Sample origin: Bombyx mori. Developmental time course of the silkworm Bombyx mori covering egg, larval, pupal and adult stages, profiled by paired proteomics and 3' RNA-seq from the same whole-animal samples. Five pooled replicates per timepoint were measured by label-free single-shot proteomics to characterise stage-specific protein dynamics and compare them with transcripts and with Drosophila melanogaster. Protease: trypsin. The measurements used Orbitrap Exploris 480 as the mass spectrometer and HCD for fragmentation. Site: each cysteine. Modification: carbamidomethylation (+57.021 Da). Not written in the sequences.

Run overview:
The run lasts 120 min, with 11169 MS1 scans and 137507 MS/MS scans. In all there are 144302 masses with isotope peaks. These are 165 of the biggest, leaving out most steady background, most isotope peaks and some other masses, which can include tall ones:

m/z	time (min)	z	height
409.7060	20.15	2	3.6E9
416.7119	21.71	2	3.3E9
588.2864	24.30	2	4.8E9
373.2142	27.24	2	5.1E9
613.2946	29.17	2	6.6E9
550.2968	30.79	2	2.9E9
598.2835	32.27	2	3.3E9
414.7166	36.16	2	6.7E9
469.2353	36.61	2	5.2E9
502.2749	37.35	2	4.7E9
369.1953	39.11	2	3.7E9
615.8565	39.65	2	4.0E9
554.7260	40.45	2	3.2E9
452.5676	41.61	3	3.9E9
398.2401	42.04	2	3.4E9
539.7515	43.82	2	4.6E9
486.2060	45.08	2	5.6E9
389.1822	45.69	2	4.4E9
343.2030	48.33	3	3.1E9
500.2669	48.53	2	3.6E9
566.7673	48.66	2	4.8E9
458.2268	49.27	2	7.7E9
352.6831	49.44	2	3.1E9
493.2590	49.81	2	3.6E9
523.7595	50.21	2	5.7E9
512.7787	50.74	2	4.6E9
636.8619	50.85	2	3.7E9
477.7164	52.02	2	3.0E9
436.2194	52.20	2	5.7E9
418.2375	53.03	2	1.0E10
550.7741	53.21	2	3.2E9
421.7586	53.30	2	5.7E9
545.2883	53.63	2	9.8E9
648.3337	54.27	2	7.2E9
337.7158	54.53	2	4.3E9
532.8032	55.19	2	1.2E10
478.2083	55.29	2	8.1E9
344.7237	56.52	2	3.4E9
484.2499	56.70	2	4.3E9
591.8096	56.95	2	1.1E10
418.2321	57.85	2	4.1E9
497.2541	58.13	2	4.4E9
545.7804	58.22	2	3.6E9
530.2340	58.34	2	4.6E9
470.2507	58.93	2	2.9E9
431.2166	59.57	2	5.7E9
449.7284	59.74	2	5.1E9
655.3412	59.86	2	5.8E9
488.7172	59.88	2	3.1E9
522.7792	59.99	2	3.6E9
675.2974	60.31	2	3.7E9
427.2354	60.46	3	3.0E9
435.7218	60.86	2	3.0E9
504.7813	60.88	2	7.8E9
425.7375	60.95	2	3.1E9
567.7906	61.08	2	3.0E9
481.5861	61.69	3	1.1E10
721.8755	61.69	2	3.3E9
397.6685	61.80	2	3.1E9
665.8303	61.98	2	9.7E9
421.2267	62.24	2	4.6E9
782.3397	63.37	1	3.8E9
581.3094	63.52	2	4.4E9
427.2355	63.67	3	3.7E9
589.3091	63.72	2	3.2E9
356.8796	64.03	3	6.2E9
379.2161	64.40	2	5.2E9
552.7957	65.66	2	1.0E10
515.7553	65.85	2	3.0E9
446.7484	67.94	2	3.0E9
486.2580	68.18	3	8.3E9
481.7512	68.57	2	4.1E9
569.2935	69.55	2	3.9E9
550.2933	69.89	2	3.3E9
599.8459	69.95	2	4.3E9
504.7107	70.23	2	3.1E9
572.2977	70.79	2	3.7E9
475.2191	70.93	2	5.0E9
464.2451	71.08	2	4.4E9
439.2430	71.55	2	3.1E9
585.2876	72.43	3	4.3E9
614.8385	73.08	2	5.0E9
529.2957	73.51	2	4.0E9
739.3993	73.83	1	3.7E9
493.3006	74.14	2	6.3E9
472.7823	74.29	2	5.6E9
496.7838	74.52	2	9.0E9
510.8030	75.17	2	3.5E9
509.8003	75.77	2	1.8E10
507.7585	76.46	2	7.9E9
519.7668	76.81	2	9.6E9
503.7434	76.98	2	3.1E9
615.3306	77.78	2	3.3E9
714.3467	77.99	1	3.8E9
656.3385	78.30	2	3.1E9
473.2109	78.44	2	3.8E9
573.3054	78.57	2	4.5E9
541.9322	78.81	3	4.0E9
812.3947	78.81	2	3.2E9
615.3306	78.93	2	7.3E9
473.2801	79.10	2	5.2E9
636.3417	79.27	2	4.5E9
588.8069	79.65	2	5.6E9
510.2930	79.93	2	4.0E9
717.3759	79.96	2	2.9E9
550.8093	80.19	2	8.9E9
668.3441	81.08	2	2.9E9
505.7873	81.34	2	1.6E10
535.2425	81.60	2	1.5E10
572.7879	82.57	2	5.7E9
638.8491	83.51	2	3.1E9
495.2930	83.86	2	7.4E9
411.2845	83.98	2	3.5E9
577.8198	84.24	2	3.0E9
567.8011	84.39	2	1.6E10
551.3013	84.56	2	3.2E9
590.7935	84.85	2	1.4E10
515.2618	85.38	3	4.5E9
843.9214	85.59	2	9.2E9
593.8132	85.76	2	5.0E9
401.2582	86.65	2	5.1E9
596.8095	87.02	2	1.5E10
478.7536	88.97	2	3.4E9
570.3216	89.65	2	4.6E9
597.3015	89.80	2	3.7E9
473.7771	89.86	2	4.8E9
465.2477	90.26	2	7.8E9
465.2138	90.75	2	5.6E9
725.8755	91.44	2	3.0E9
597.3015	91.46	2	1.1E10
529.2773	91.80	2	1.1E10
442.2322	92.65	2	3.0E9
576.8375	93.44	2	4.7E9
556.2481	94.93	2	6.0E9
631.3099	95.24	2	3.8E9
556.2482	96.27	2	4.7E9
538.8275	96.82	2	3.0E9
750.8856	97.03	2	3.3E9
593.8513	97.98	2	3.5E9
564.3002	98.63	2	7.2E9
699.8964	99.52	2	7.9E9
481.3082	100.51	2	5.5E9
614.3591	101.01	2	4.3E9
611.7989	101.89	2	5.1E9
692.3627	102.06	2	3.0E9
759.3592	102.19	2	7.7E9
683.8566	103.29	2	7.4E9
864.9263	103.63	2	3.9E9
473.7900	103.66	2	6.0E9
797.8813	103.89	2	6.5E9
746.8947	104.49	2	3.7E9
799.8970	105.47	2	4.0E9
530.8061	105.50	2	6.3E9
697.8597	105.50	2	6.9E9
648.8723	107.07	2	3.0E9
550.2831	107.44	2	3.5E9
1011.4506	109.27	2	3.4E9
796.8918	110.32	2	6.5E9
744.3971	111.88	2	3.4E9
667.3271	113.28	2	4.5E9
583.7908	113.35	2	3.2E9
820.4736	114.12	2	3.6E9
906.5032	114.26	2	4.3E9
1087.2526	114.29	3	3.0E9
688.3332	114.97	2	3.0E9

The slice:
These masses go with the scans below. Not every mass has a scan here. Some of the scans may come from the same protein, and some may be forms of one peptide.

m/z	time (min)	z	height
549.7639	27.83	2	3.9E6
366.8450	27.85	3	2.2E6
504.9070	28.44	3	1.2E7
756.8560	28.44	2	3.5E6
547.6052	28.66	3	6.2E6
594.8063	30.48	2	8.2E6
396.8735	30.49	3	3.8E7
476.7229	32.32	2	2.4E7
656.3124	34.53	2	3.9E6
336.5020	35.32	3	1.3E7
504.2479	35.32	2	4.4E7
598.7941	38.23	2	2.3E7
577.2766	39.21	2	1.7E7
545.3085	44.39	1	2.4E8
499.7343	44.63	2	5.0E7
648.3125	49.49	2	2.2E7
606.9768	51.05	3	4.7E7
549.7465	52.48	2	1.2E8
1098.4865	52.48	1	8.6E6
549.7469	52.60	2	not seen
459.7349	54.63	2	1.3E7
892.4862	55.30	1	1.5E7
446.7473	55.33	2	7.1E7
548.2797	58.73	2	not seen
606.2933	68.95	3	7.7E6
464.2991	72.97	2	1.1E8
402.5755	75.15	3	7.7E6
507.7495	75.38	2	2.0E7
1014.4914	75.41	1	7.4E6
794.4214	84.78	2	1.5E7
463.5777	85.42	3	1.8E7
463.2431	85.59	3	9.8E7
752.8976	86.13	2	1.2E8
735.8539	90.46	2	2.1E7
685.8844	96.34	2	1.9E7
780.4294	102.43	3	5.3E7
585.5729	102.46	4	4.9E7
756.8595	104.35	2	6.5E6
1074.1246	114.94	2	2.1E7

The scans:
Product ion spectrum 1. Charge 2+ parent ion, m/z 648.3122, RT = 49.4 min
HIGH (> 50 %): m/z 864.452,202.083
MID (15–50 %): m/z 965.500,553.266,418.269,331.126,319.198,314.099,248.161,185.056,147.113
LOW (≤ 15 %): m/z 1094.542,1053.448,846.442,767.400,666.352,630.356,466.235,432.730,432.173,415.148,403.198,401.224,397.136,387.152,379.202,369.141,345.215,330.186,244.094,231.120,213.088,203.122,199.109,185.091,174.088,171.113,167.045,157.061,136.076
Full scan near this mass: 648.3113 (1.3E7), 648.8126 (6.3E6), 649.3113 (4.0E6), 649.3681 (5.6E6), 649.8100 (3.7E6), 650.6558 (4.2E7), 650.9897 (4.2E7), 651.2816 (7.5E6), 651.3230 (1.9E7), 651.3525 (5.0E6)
What each peak is:
ion	m/z
y1	147.113
y2	248.161
y3	379.202
y4	466.235
y5	553.266
y6	666.352
y7	767.400
y8	864.452
y8^2+	432.730
y9	965.500
y10	1094.542
b2	202.083
b3	331.126
b4	432.173
y8-H2O	846.442
b2-NH3	185.056
b3-NH3	314.099
b4-NH3	415.148
a2	174.088
internal TP-CO	171.113
internal TP	199.109
internal NE	244.094
Best hit: SNETPTISSMTK, 99%

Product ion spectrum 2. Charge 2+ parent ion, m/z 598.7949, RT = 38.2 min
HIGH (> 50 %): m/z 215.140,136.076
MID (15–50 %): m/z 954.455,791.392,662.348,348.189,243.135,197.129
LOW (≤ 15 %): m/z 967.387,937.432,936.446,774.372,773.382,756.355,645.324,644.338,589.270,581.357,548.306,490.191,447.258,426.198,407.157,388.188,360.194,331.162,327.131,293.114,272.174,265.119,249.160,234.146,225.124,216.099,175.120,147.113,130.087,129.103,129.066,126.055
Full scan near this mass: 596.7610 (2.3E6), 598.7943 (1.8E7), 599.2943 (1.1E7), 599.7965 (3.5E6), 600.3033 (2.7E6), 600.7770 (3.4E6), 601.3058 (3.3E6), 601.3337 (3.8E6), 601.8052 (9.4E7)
What each peak is:
ion	m/z
y1	147.113
y2	234.146
y3	348.189
y4	447.258
y5	548.306
y6	662.348
y7	791.392
y8	954.455
b2	243.135
y1-H2O	129.103
y1-NH3	130.087
y3-NH3	331.162
y6-H2O	644.338
y6-NH3	645.324
y7-H2O	773.382
y8-H2O	936.446
y8-NH3	937.432
b2-H2O	225.124
b3-H2O	388.188
a2	215.140
internal NT	216.099
internal YE-CO	265.119
internal YE	293.114
internal YEN	407.157
immonium Y	136.076
Best hit: ELYENTVNSK, 99%

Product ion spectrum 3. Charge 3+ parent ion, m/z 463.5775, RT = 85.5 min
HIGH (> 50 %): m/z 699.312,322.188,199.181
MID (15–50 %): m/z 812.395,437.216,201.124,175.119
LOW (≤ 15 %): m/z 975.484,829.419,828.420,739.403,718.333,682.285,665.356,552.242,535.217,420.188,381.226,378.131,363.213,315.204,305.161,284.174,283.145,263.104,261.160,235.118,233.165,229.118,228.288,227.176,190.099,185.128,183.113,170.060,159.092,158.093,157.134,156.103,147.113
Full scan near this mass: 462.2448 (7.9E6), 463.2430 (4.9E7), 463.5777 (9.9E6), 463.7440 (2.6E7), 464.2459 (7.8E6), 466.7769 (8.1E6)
What each peak is:
ion	m/z
y1	147.113
y2	284.174
y3	381.226
y5	665.356
y6	828.420
y7	975.484
b2	229.118
y3-H2O	363.213
a2	201.124
y6 M+1	829.419
Best hit: DIALFYFHPHK picked at isotope +1, 90%

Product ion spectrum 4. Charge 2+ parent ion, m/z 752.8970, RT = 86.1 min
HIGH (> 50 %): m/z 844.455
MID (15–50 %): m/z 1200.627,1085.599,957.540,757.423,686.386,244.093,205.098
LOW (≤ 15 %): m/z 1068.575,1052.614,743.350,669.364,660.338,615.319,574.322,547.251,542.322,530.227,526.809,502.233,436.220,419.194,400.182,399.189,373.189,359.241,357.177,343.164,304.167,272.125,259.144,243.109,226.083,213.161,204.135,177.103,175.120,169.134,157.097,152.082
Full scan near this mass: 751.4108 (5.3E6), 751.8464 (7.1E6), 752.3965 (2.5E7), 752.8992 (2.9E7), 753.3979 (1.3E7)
What each peak is:
ion	m/z
y1	175.120
y3	359.241
y6	686.386
y7	757.423
y8	844.455
y9	957.540
y10	1085.599
y11	1200.627
b2	205.098
b3	304.167
b4	419.194
b5	547.251
b6	660.338
y6-NH3	669.364
y10-NH3	1068.575
b5-NH3	530.227
a2	177.103
internal GV	157.097
internal DQ	244.093
internal GVD	272.125
internal VDQ	343.164
internal DQL	357.177
internal APTE	399.189
internal GVDQ	400.182
Best hit: FGVDQLSAPTEAIR picked at isotope +1, 99%

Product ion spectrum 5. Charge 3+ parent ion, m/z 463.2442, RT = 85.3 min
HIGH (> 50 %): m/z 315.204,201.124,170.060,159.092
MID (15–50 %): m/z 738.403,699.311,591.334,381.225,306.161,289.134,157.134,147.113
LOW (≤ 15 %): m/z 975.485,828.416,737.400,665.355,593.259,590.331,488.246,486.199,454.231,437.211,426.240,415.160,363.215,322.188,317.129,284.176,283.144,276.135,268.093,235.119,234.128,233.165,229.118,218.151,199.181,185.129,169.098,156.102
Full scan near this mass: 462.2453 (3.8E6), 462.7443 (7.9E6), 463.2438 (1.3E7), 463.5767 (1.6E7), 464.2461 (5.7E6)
What each peak is:
ion	m/z
y1	147.113
y2	284.176
y3	381.225
y5	665.355
y6	828.416
y7	975.485
y7^2+	488.246
b2	229.118
y3-H2O	363.215
a2	201.124
Best hit: DIALFYFHPHK, 99%

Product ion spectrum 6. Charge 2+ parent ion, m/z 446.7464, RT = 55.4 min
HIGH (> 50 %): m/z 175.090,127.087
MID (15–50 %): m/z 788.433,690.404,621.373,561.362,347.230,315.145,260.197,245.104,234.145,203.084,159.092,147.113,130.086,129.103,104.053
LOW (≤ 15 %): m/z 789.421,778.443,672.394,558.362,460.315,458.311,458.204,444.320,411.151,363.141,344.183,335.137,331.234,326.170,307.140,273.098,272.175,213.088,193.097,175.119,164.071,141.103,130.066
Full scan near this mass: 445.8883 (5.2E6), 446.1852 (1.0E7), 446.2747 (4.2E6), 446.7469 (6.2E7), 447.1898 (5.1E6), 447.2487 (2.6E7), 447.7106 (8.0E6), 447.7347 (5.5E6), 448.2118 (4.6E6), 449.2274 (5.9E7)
What each peak is:
ion	m/z
y1	147.113
y2	234.145
y3	347.230
y4	460.315
y5	561.362
y6	690.404
b2	203.084
y1-H2O	129.103
y1-NH3	130.086
y6-H2O	672.394
a2	175.090
internal ETL-H2O	326.170
internal ETL	344.183
immonium M	104.053
Best hit: AMETLLSK, 99%

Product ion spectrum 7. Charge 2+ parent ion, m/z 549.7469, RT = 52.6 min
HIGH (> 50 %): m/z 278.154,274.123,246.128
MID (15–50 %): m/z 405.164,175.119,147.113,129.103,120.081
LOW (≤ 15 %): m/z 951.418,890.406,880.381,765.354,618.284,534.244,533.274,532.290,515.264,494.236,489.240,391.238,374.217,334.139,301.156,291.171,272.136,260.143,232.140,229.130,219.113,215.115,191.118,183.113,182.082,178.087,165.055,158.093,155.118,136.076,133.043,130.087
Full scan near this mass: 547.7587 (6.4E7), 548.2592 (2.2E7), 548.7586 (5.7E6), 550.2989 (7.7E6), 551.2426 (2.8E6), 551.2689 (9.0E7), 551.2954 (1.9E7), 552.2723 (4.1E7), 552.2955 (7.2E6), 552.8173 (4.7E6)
What each peak is:
ion	m/z
y1	175.119
y3	374.217
y4	489.240
y5	618.284
y6	765.354
y7	880.381
y8	951.418
b2	219.113
b3	334.139
y1-NH3	158.093
y2-NH3	229.130
a2	191.118
immonium F	120.081
Best hit: FADFEDQAR, 99%

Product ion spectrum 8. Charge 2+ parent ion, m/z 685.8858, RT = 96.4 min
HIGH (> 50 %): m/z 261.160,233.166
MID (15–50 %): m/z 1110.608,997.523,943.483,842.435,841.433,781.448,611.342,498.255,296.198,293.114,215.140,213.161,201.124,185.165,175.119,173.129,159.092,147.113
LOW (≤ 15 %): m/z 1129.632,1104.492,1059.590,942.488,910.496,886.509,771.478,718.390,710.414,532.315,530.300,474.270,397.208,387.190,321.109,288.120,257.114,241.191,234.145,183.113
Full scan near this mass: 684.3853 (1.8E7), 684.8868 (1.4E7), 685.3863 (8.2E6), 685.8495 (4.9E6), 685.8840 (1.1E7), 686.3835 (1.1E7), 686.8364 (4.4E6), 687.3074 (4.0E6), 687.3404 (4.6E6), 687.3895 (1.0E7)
What each peak is:
ion	m/z
y1	147.113
y2	234.145
y3	397.208
y4	498.255
y5	611.342
y6	710.414
y7	781.448
y8	910.496
y9	997.523
y10	1110.608
b2	261.160
a2	233.166
internal IS-CO	173.129
internal IS-H2O	183.113
internal VL-CO	185.165
internal IS	201.124
internal VL	213.161
internal LT	215.140
internal SEA	288.120
internal SEAV	387.190
Best hit: IFISEAVLTYSK, 99%

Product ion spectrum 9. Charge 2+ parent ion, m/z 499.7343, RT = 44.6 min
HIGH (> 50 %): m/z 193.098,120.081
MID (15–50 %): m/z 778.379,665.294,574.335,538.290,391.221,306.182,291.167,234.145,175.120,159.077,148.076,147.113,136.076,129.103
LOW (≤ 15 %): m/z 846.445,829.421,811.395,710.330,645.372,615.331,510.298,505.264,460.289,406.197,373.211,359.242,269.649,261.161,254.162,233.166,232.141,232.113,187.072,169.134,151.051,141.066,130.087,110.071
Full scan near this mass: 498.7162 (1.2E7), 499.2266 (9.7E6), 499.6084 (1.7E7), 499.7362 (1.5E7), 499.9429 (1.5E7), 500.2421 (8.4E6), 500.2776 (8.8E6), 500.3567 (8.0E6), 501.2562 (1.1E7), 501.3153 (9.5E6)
What each peak is:
ion	m/z
y1	147.113
y2	234.145
y7^2+	406.197
b2	187.072
y1-H2O	129.103
y1-NH3	130.087
a2	159.077
immonium F	120.081
Best hit: DATDDFVSK picked at isotope +1, 70%

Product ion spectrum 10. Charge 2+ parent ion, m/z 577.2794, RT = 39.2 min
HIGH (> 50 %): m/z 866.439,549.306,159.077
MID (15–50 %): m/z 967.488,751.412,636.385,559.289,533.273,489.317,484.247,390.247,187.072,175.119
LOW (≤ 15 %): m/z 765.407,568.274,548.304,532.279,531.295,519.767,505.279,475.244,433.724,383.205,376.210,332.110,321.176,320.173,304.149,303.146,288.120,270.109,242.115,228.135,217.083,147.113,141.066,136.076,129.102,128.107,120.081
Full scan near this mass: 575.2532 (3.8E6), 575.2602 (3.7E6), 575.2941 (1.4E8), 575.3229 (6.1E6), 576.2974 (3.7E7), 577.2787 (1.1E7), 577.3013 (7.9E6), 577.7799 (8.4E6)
What each peak is:
ion	m/z
y1	175.119
y3	390.247
y4	489.317
y5	636.385
y6	751.412
y6^2+	376.210
y7	866.439
y7^2+	433.724
y8	967.488
y8^2+	484.247
y9^2+	519.767
b2	187.072
b3	288.120
y8-H2O^2+	475.244
b3-H2O	270.109
a2	159.077
precursor-H2O^2+	568.274
internal TD	217.083
internal TDD	332.110
immonium F	120.081
Best hit: DATDDFVSKR, 99%

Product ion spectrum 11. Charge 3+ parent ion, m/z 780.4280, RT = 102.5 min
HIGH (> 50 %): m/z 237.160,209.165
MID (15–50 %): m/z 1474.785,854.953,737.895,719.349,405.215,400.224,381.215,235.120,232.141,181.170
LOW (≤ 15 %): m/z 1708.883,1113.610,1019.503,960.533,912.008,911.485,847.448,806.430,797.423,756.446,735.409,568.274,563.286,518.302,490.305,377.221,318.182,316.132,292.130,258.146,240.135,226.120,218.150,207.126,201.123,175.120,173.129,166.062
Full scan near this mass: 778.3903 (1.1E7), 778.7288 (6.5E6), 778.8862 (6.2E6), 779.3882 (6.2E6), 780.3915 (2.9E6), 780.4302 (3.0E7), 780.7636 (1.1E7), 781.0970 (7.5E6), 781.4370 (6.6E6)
What each peak is:
ion	m/z
y1	175.120
y2	232.141
y6	719.349
y7	847.448
y8	960.533
y13	1474.785
y13^2+	737.895
y14^2+	806.430
y15	1708.883
y15^2+	854.953
y16^2+	911.485
y20^2+	1113.610
b2	201.123
b3	258.146
b4	405.215
b5	518.302
y14-H2O^2+	797.423
b3-H2O	240.135
a2	173.129
a4	377.221
a5	490.305
internal SGF	292.130
internal GFL	318.182
Best hit: ISGFLLPHPGFNVLKPQFDGR, 99%

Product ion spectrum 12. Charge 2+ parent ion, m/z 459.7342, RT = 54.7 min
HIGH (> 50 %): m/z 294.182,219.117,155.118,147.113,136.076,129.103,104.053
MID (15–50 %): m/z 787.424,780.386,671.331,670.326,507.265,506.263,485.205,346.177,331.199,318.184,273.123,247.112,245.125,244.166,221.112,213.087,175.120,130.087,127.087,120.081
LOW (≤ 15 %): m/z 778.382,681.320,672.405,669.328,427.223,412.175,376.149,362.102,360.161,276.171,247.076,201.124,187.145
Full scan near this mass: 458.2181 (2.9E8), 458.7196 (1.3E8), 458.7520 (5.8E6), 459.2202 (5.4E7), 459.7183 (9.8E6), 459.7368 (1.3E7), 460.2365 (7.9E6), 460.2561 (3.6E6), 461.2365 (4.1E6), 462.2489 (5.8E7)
What each peak is:
ion	m/z
y1	147.113
y2	244.166
y3	331.199
y7	787.424
b2	247.076
b3	362.102
y1-H2O	129.103
y1-NH3	130.087
immonium M	104.053
Best hit: MDDLISPK, 99%

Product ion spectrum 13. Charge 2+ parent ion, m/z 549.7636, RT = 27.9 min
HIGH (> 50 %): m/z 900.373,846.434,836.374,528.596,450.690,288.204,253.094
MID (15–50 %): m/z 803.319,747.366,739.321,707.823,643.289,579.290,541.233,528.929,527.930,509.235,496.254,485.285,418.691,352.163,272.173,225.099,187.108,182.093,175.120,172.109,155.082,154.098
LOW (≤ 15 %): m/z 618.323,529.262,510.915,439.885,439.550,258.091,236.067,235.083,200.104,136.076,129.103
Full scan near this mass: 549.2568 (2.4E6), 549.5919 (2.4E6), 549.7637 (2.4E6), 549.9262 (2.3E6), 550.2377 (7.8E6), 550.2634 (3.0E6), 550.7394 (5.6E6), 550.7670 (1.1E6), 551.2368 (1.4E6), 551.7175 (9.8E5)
What each peak is:
ion	m/z
y1	175.120
y2	288.204
y5	618.323
y6	747.366
y7	846.434
b2	253.094
b3	352.163
b2-H2O	235.083
a2	225.099
Best hit: DHVETNDLR, 99%

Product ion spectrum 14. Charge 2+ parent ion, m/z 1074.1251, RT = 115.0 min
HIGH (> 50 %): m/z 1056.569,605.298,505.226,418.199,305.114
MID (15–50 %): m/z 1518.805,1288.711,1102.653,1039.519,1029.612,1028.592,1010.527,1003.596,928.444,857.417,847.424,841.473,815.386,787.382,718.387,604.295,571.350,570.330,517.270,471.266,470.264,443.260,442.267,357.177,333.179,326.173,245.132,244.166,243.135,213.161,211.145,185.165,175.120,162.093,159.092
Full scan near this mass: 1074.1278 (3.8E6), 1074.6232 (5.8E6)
What each peak is:
ion	m/z
y2	244.166
y8	841.473
b9-H2O	1028.592
Best hit: TYLLELVTLLFSPSNLVPK, 30%; else NIIASPSPRSNNILVSPVLR, 20%

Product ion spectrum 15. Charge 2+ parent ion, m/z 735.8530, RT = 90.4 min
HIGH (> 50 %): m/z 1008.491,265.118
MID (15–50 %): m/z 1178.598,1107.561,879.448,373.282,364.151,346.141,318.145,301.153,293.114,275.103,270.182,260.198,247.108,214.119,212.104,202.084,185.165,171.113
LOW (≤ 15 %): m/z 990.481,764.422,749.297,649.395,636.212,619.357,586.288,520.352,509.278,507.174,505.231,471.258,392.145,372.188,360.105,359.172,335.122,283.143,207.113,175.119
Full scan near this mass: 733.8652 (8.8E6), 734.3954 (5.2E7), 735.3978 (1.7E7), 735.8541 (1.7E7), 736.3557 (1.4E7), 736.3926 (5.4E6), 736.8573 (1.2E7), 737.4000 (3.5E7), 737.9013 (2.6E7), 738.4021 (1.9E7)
What each peak is:
ion	m/z
y2	260.198
y3	373.282
y4	520.352
y5	649.395
y6	764.422
y7	879.448
y8	1008.491
y9	1107.561
y10	1178.598
b2	293.114
b3	364.151
y8-H2O	990.481
b2-H2O	275.103
b3-H2O	346.141
a2	265.118
internal AV	171.113
internal EDD	360.105
internal DEF	392.145
internal DEFL	505.231
internal DDEF	507.174
Best hit: EYAVEDDEFLLK, 99%

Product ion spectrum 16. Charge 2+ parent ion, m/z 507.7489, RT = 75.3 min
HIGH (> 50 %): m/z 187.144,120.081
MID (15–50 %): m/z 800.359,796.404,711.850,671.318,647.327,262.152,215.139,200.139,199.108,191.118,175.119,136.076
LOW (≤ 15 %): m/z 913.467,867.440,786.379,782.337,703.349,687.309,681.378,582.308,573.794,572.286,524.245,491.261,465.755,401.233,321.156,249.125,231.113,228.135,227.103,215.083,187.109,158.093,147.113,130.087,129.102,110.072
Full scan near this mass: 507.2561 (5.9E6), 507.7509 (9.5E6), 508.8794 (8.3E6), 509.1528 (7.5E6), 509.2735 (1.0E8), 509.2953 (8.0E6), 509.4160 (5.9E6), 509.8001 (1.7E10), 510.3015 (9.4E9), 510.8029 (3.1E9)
What each peak is:
ion	m/z
y1	175.119
y2	262.152
y4	524.245
y5	671.318
y6	800.359
b2	215.139
y1-NH3	158.093
a2	187.144
immonium F	120.081
Best hit: TIEFFDSR, 99%
Further peaks fit a co-eluting peptide: FADVMIYR, charge 2, m/z 507.76; its peaks: y4 582.308, y5 681.378, y6 796.404, y7 867.440

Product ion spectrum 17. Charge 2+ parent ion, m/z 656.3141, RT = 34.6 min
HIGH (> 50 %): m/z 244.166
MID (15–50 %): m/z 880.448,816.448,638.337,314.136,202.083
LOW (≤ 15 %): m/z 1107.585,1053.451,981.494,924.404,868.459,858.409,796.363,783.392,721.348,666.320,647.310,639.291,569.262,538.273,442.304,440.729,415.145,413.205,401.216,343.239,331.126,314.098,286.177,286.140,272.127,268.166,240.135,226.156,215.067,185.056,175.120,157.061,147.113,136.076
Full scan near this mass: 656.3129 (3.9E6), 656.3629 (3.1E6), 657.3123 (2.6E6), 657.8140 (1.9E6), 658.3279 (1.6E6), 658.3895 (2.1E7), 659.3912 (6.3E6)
Compared with scan 1, the neutral mass is about 16.00 Da heavier. The peaks in common include that scan's b2, b3 and y1. Moved by the same mass, divided by the ion's charge: that scan's y5 to 569.262, y7 to 783.392, y8 to 880.448, y8^2+ to 440.729, y9 to 981.494.
What each peak is:
ion	m/z
y1	147.113
y5	569.262
y7	783.392
y8	880.448
y8^2+	440.729
y9	981.494
b2	202.083
b3	331.126
y8-CH4SO	816.448
b2-NH3	185.056
b3-NH3	314.098
b4-NH3	415.145
precursor-H2O^2+	647.310
Best hit: SNETPTISSM[Oxidation]TK, 90%

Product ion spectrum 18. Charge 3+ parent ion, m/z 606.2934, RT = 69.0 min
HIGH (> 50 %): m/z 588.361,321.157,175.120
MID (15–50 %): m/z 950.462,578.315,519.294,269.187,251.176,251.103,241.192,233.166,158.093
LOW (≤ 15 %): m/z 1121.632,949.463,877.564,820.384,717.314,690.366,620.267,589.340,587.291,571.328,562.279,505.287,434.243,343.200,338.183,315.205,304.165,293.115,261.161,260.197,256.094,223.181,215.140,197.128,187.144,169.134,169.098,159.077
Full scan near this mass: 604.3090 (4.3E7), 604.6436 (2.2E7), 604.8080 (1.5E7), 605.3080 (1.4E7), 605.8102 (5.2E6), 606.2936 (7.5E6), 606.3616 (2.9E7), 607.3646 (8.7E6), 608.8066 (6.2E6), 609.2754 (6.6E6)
What each peak is:
ion	m/z
y2	260.197
y3^2+	187.144
y7	877.564
y9	1121.632
y11^2+	690.366
b2	159.077
y13-H2O^2+	820.384
b3-H2O	256.094
Best hit: ASDYEEDEFKQTLIK picked at isotope +1, 75%

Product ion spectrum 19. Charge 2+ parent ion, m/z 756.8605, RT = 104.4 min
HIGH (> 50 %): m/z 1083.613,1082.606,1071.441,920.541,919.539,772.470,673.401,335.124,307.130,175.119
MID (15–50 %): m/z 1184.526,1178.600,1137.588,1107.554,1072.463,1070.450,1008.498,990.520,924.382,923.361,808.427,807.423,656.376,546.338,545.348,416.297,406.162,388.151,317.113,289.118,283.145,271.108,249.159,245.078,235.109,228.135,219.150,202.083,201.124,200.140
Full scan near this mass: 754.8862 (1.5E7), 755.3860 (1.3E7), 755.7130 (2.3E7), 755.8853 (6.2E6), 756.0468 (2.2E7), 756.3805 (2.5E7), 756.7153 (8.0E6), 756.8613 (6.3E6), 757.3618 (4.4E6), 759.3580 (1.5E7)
What each peak is:
ion	m/z
y8	1008.498
y9	1107.554
y10	1178.600
b2	335.124
b3	406.162
b2-H2O	317.113
b3-H2O	388.151
a2	307.130
Best hit: [Acetyl]-EYAVEDDEFLLK, 25%

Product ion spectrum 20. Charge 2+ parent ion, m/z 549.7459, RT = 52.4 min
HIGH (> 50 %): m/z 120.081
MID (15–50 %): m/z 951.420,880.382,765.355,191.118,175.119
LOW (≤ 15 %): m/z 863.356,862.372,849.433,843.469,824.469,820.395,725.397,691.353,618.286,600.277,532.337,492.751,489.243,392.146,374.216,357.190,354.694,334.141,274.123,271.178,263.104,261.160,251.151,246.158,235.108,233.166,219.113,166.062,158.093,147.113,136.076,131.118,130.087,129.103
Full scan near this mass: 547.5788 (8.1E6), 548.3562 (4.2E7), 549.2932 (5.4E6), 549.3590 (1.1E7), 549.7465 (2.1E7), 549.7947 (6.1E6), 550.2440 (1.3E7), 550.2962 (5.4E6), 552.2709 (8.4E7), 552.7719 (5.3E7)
The same precursor as scan 7 and at about the same time. Shared peaks include that scan's b3, y1, y3, y4, y5, y6, y7 and y8.
What each peak is:
ion	m/z
y1	175.119
y2	246.158
y3	374.216
y4	489.243
y5	618.286
y6	765.355
y7	880.382
y8	951.420
b2	219.113
b3	334.141
y1-NH3	158.093
y3-NH3	357.190
y5-H2O	600.277
y7-H2O	862.372
y7-NH3	863.356
a2	191.118
internal DF-CO	235.108
internal DF	263.104
internal DFE	392.146
immonium F	120.081
Best hit: FADFEDQAR, 99%

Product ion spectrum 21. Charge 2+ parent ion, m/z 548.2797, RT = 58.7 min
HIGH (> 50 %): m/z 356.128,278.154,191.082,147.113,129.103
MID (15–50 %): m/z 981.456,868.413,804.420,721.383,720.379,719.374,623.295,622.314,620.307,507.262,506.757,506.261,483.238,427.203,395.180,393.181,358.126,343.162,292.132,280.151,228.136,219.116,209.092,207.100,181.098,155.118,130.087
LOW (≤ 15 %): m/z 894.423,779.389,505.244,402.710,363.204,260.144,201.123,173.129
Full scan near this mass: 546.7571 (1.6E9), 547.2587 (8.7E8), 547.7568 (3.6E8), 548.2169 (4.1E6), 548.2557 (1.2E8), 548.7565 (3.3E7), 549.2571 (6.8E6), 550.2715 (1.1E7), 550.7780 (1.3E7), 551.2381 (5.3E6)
What each peak is:
ion	m/z
y1	147.113
y6	779.389
y7	894.423
y8	981.456
b2	201.123
y1-H2O	129.103
y1-NH3	130.087
a2	173.129
Best hit: LSDLEENFK picked at isotope +1, 90%

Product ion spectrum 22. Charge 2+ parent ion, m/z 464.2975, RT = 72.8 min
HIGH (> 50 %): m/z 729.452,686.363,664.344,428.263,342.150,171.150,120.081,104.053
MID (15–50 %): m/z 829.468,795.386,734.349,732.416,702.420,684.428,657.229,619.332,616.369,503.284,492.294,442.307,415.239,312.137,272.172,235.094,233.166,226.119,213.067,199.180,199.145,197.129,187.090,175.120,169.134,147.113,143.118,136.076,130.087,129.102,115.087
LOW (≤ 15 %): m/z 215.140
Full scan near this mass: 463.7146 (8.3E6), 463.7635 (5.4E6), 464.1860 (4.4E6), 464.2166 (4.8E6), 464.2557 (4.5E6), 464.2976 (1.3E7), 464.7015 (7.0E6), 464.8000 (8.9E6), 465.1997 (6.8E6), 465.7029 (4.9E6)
What each peak is:
ion	m/z
y1	147.113
y4	503.284
y5	616.369
y6	729.452
b2	199.145
y1-H2O	129.102
y1-NH3	130.087
a2	171.150
Best hit: VVLIENLK, 99%

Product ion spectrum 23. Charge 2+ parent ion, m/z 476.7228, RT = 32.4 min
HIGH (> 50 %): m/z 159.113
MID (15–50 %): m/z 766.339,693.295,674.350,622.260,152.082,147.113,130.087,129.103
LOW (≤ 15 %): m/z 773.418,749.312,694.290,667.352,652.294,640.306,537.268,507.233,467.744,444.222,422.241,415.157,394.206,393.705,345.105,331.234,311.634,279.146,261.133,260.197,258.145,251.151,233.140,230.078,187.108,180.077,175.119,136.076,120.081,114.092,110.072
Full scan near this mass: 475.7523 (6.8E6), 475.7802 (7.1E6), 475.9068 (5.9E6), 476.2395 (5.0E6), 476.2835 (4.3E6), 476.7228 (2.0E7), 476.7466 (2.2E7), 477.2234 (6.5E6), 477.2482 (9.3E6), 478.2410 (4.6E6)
What each peak is:
ion	m/z
y1	147.113
y3	422.241
y4	537.268
y5	652.294
y6	766.339
b2	187.108
y1-H2O	129.103
y1-NH3	130.087
y2-NH3	258.145
y6-NH3	749.312
a2	159.113
internal ND	230.078
internal NDD	345.105
immonium F	120.081
Best hit: SVNDDFQK, 99%

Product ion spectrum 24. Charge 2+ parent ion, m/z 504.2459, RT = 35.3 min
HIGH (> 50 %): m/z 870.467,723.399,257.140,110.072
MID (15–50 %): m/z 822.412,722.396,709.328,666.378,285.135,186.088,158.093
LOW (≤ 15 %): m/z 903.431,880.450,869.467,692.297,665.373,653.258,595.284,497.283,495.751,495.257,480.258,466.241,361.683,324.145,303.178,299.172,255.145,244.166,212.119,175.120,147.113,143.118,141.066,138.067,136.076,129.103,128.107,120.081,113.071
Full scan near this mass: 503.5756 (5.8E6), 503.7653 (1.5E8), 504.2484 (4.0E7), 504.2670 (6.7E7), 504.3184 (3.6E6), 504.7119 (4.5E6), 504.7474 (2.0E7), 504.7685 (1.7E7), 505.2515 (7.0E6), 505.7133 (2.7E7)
What each peak is:
ion	m/z
y1	175.120
y2	303.178
y3	466.241
y4	595.284
y5	709.328
y6	822.412
b2	186.088
b3	299.172
y5-NH3	692.297
a2	158.093
immonium Y	136.076
Best hit: NALNEYQR, 90%

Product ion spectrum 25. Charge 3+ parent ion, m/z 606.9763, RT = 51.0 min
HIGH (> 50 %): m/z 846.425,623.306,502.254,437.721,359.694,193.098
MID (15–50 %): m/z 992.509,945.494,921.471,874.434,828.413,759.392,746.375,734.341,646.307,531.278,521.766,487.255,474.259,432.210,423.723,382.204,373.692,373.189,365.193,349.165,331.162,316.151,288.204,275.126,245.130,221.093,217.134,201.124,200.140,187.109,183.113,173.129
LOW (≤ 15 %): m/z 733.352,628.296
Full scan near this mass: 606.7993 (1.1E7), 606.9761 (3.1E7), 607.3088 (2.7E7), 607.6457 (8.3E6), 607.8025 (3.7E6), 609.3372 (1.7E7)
What each peak is: none made
Best hit: none found

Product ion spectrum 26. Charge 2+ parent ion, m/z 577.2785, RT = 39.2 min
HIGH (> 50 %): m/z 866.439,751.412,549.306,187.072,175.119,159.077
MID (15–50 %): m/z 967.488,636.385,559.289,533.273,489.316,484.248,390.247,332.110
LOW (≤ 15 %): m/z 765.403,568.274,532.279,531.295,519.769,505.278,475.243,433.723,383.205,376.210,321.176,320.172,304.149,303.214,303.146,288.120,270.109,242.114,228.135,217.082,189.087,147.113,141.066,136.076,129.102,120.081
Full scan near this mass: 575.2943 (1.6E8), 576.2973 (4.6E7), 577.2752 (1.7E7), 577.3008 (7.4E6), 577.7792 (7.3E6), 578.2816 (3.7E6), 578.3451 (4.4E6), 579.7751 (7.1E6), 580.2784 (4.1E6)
Same precursor as scan 10 and at about the same time. Recurring here: scan 10's y5, y6, y6^2+, y7, y7^2+, y8, y8^2+ and y9^2+.
What each peak is:
ion	m/z
y1	175.119
y2	303.214
y3	390.247
y4	489.316
y5	636.385
y6	751.412
y6^2+	376.210
y7	866.439
y7^2+	433.723
y8	967.488
y8^2+	484.248
y9^2+	519.769
b2	187.072
b3	288.120
y8-H2O^2+	475.243
b3-H2O	270.109
a2	159.077
precursor-H2O^2+	568.274
internal TD-CO	189.087
internal TD	217.082
internal TDD	332.110
immonium F	120.081
Best hit: DATDDFVSKR, 99%

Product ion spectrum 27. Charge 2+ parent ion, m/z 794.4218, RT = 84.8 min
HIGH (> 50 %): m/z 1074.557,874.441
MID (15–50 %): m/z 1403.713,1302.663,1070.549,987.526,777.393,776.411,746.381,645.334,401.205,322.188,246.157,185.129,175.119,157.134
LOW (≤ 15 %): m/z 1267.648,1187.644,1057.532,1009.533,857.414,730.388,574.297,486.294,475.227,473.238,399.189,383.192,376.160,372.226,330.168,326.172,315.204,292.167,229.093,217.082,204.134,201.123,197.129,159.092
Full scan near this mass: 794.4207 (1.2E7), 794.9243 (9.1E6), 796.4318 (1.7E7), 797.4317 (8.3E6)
What each peak is:
ion	m/z
y1	175.119
y2	246.157
y4	475.227
y5	574.297
y6	645.334
y7	746.381
y8	874.441
y9	987.526
y10	1074.557
y11	1187.644
y12	1302.663
y13	1403.713
b2	185.129
b4	401.205
y8-NH3	857.414
y10-NH3	1057.532
b4-H2O	383.192
a2	157.134
internal IS	201.123
internal TD	217.082
internal ITD	330.168
Best hit: AITDISLQTAVNDAR, 99%

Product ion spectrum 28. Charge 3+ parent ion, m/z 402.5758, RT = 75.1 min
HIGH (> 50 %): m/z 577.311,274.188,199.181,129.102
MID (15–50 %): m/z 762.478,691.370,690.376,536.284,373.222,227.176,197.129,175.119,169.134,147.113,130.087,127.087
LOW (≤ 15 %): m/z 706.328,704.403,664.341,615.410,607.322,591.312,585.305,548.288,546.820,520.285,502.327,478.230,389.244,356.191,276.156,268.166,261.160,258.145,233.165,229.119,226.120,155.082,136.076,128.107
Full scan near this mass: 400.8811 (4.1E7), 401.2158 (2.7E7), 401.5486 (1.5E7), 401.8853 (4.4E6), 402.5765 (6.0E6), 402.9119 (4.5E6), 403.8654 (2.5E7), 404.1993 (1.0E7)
What each peak is:
ion	m/z
y1	147.113
y2	276.156
y3	389.244
y4	502.327
y5	615.410
y6	762.478
y9^2+	546.820
b5	591.312
b6	704.403
y1-H2O	129.102
y1-NH3	130.087
y2-H2O	258.145
internal SDKF	478.230
Best hit: ISDKFILLEK, 99%

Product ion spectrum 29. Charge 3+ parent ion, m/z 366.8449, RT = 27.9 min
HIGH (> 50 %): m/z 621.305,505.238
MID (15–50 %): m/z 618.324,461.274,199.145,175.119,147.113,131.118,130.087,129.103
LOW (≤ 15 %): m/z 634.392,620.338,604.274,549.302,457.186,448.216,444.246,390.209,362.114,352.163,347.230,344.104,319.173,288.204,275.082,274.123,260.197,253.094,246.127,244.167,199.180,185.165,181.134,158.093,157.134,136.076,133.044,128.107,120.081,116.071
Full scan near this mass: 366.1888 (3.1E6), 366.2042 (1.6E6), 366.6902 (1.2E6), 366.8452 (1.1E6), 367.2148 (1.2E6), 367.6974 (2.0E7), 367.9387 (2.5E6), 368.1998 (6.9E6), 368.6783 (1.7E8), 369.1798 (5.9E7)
The same neutral mass as scan 13, at another charge and at about the same time. Recurring here: that scan's b2, b3, y1, y2 and y5.
What each peak is:
ion	m/z
y1	175.119
y2	288.204
y5	618.324
b2	253.094
b3	352.163
y1-NH3	158.093
Best hit: DHVETNDLR, 90%

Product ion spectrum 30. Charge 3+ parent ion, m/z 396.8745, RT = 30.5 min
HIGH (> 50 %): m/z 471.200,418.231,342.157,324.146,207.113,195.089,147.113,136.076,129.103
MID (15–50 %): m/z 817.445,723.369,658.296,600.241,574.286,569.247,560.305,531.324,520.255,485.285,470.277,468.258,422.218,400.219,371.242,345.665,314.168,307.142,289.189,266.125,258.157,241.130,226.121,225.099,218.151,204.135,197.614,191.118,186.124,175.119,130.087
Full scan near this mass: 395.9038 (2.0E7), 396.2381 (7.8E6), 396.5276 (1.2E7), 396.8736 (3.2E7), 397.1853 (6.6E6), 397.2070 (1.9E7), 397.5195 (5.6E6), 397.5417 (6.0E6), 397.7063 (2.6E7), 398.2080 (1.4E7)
What each peak is:
ion	m/z
y1	147.113
y2	218.151
y3	289.189
y4	418.231
y8	817.445
b6	658.296
y1-H2O	129.103
y1-NH3	130.087
y4-H2O	400.219
b5-H2O	569.247
a2	207.113
Best hit: FSHSQAIEAAK, 90%

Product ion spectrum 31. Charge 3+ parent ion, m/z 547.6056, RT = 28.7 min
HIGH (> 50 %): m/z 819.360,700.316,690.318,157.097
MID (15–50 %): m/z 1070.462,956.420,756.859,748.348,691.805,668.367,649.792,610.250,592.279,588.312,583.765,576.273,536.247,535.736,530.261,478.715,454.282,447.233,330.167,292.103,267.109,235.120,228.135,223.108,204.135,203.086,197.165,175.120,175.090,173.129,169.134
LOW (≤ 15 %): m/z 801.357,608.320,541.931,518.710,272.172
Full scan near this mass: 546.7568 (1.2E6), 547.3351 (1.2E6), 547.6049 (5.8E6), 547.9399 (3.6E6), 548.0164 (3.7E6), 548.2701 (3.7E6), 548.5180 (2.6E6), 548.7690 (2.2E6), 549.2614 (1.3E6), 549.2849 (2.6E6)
What each peak is:
ion	m/z
y1	175.120
y4	447.233
y5	576.273
y6	690.318
y7	819.360
y8	956.420
y8^2+	478.715
y9	1070.462
y9^2+	535.736
y10^2+	592.279
y11^2+	649.792
y12^2+	700.316
y13^2+	756.859
y7-H2O	801.357
y10-NH3^2+	583.765
y12-NH3^2+	691.805
y13-NH3^2+	748.348
b6-NH3	668.367
precursor-NH3^3+	541.931
internal LN	228.135
internal HE	267.109
internal LTD	330.167
Best hit: KLTDLNHENEGNTR, 99%

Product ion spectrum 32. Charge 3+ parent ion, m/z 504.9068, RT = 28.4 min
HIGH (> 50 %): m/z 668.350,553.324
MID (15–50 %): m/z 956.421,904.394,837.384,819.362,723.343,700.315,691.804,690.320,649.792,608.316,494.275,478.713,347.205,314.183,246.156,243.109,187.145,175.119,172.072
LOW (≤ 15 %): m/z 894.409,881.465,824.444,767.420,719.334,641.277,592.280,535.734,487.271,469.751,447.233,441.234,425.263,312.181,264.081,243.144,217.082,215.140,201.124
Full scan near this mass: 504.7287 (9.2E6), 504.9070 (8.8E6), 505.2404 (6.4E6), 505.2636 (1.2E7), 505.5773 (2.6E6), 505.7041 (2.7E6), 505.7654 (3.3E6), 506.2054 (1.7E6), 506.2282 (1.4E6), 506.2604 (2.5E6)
Compared with scan 31, the neutral mass is about 128.10 Da lighter. The peaks in common include scan 31's y6, y7, y8, y8^2+, y9^2+, y10^2+, y11^2+ and y12^2+.
What each peak is:
ion	m/z
y1	175.119
y4	447.233
y6	690.320
y7	819.362
y8	956.421
y8^2+	478.713
y9^2+	535.734
y10^2+	592.280
y11^2+	649.792
y12^2+	700.315
b2	215.140
y11-NH3^2+	641.277
y12-NH3^2+	691.804
a2	187.145
Best hit: LTDLNHENEGNTR, 99%
Further peaks fit a co-eluting peptide: NGNDNFTAR, charge 2, m/z 504.73; its peaks: b2 172.072, y2 246.156, y3 347.205, y4 494.275, y5 608.316, y6 723.343, y7 837.384, y8 894.409

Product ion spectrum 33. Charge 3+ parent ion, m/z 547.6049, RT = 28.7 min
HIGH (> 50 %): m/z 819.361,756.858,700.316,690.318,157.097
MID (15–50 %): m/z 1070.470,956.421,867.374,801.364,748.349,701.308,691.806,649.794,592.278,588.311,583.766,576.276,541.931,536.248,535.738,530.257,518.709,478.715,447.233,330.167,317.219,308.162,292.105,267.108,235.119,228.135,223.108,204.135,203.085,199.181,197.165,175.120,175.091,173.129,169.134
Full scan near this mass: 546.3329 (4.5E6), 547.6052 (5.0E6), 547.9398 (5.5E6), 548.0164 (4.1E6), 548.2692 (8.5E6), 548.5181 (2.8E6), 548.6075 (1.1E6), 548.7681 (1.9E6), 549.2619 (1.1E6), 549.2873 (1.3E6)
The same precursor as scan 31 and at about the same time. Shared peaks include that scan's y8, y8^2+, y9, y9^2+, y10^2+, y11^2+, y12^2+ and y13^2+.
What each peak is:
ion	m/z
y1	175.120
y4	447.233
y5	576.276
y6	690.318
y7	819.361
y8	956.421
y8^2+	478.715
y9	1070.470
y9^2+	535.738
y10^2+	592.278
y11^2+	649.794
y12^2+	700.316
y13^2+	756.858
y10-NH3^2+	583.766
y12-NH3^2+	691.806
y13-NH3^2+	748.349
precursor-NH3^3+	541.931
internal LN	228.135
internal HE	267.108
internal LTD	330.167
Best hit: KLTDLNHENEGNTR, 99%

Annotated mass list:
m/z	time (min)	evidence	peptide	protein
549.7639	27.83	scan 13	DHVETNDLR	GB1/RHD3-type G domain-containing protein (A0A8R1WMJ9)
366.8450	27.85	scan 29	DHVETNDLR	GB1/RHD3-type G domain-containing protein (A0A8R1WMJ9)
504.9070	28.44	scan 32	LTDLNHENEGNTR	GB1/RHD3-type G domain-containing protein (A0A8R1WMJ9)
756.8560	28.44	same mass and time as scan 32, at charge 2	LTDLNHENEGNTR	GB1/RHD3-type G domain-containing protein (A0A8R1WMJ9)
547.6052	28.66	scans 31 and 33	KLTDLNHENEGNTR	GB1/RHD3-type G domain-containing protein (A0A8R1WMJ9)
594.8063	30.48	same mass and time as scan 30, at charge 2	FSHSQAIEAAK	GB1/RHD3-type G domain-containing protein (A0A8R1WMJ9)
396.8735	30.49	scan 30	FSHSQAIEAAK	GB1/RHD3-type G domain-containing protein (A0A8R1WMJ9)
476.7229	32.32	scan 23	SVNDDFQK	GB1/RHD3-type G domain-containing protein (A0A8R1WMJ9)
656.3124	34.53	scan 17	SNETPTISSM[Oxidation]TK	GB1/RHD3-type G domain-containing protein (A0A8R1WMJ9)
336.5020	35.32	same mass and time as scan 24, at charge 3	NALNEYQR	GB1/RHD3-type G domain-containing protein (A0A8R1WMJ9)
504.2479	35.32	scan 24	NALNEYQR	GB1/RHD3-type G domain-containing protein (A0A8R1WMJ9)
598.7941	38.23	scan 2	ELYENTVNSK	GB1/RHD3-type G domain-containing protein (A0A8R1WMJ9)
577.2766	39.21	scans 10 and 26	DATDDFVSKR	GB1/RHD3-type G domain-containing protein (A0A8R1WMJ9)
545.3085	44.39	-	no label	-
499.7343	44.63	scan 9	DATDDFVSK picked at isotope +1 (uncertain)	GB1/RHD3-type G domain-containing protein (A0A8R1WMJ9), if the peptide is right
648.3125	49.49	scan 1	SNETPTISSMTK	GB1/RHD3-type G domain-containing protein (A0A8R1WMJ9)
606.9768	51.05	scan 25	no label	-
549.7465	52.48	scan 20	FADFEDQAR	GB1/RHD3-type G domain-containing protein (A0A8R1WMJ9)
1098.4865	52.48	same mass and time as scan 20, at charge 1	FADFEDQAR	GB1/RHD3-type G domain-containing protein (A0A8R1WMJ9)
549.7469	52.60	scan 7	FADFEDQAR	GB1/RHD3-type G domain-containing protein (A0A8R1WMJ9)
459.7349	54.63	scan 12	MDDLISPK	GB1/RHD3-type G domain-containing protein (A0A8R1WMJ9)
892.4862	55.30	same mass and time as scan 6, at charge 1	AMETLLSK	GB1/RHD3-type G domain-containing protein (A0A8R1WMJ9)
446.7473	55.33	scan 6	AMETLLSK	GB1/RHD3-type G domain-containing protein (A0A8R1WMJ9)
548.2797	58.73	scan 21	LSDLEENFK picked at isotope +1	GB1/RHD3-type G domain-containing protein (A0A8R1WMJ9)
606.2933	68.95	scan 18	ASDYEEDEFKQTLIK picked at isotope +1 (uncertain)	GB1/RHD3-type G domain-containing protein (A0A8R1WMJ9), if the peptide is right
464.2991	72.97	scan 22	VVLIENLK	GB1/RHD3-type G domain-containing protein (A0A8R1WMJ9)
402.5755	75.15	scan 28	ISDKFILLEK	GB1/RHD3-type G domain-containing protein (A0A8R1WMJ9)
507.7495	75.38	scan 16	TIEFFDSR	GB1/RHD3-type G domain-containing protein (A0A8R1WMJ9)
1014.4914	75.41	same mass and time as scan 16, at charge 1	TIEFFDSR	GB1/RHD3-type G domain-containing protein (A0A8R1WMJ9)
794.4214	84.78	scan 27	AITDISLQTAVNDAR	GB1/RHD3-type G domain-containing protein (A0A8R1WMJ9)
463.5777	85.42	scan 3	DIALFYFHPHK picked at isotope +1	GB1/RHD3-type G domain-containing protein (A0A8R1WMJ9)
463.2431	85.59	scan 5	DIALFYFHPHK	GB1/RHD3-type G domain-containing protein (A0A8R1WMJ9)
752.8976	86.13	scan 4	FGVDQLSAPTEAIR picked at isotope +1	GB1/RHD3-type G domain-containing protein (A0A8R1WMJ9)
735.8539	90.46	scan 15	EYAVEDDEFLLK	GB1/RHD3-type G domain-containing protein (A0A8R1WMJ9)
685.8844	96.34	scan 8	IFISEAVLTYSK	GB1/RHD3-type G domain-containing protein (A0A8R1WMJ9)
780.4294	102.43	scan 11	ISGFLLPHPGFNVLKPQFDGR	GB1/RHD3-type G domain-containing protein (A0A8R1WMJ9)
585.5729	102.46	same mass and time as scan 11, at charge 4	ISGFLLPHPGFNVLKPQFDGR	GB1/RHD3-type G domain-containing protein (A0A8R1WMJ9)
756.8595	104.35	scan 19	[Acetyl]-EYAVEDDEFLLK (only a guess)	GB1/RHD3-type G domain-containing protein (A0A8R1WMJ9), if the peptide is right
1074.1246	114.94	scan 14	TYLLELVTLLFSPSNLVPK (only a guess)	GB1/RHD3-type G domain-containing protein (A0A8R1WMJ9), if the peptide is right

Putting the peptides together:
- Scans 1, 2, 3, 4, 5, 6, 7, 8, 10, 11, 12, 13, 15, 16, 17, 20, 21, 22, 23, 24, 26, 27, 28, 29, 30, 31, 32 and 33: 22 peptides of GB1/RHD3-type G domain-containing protein (101742225, A0A8R1WMJ9). These scans cover residues 244-273, 317-378, 461-468, 472-488, 490-535, 542-551, 570-579, 625-643, 656-664, 671-678 and 680-687 of its 751 residues. Scans 9, 14, 18 and 19 may belong here too.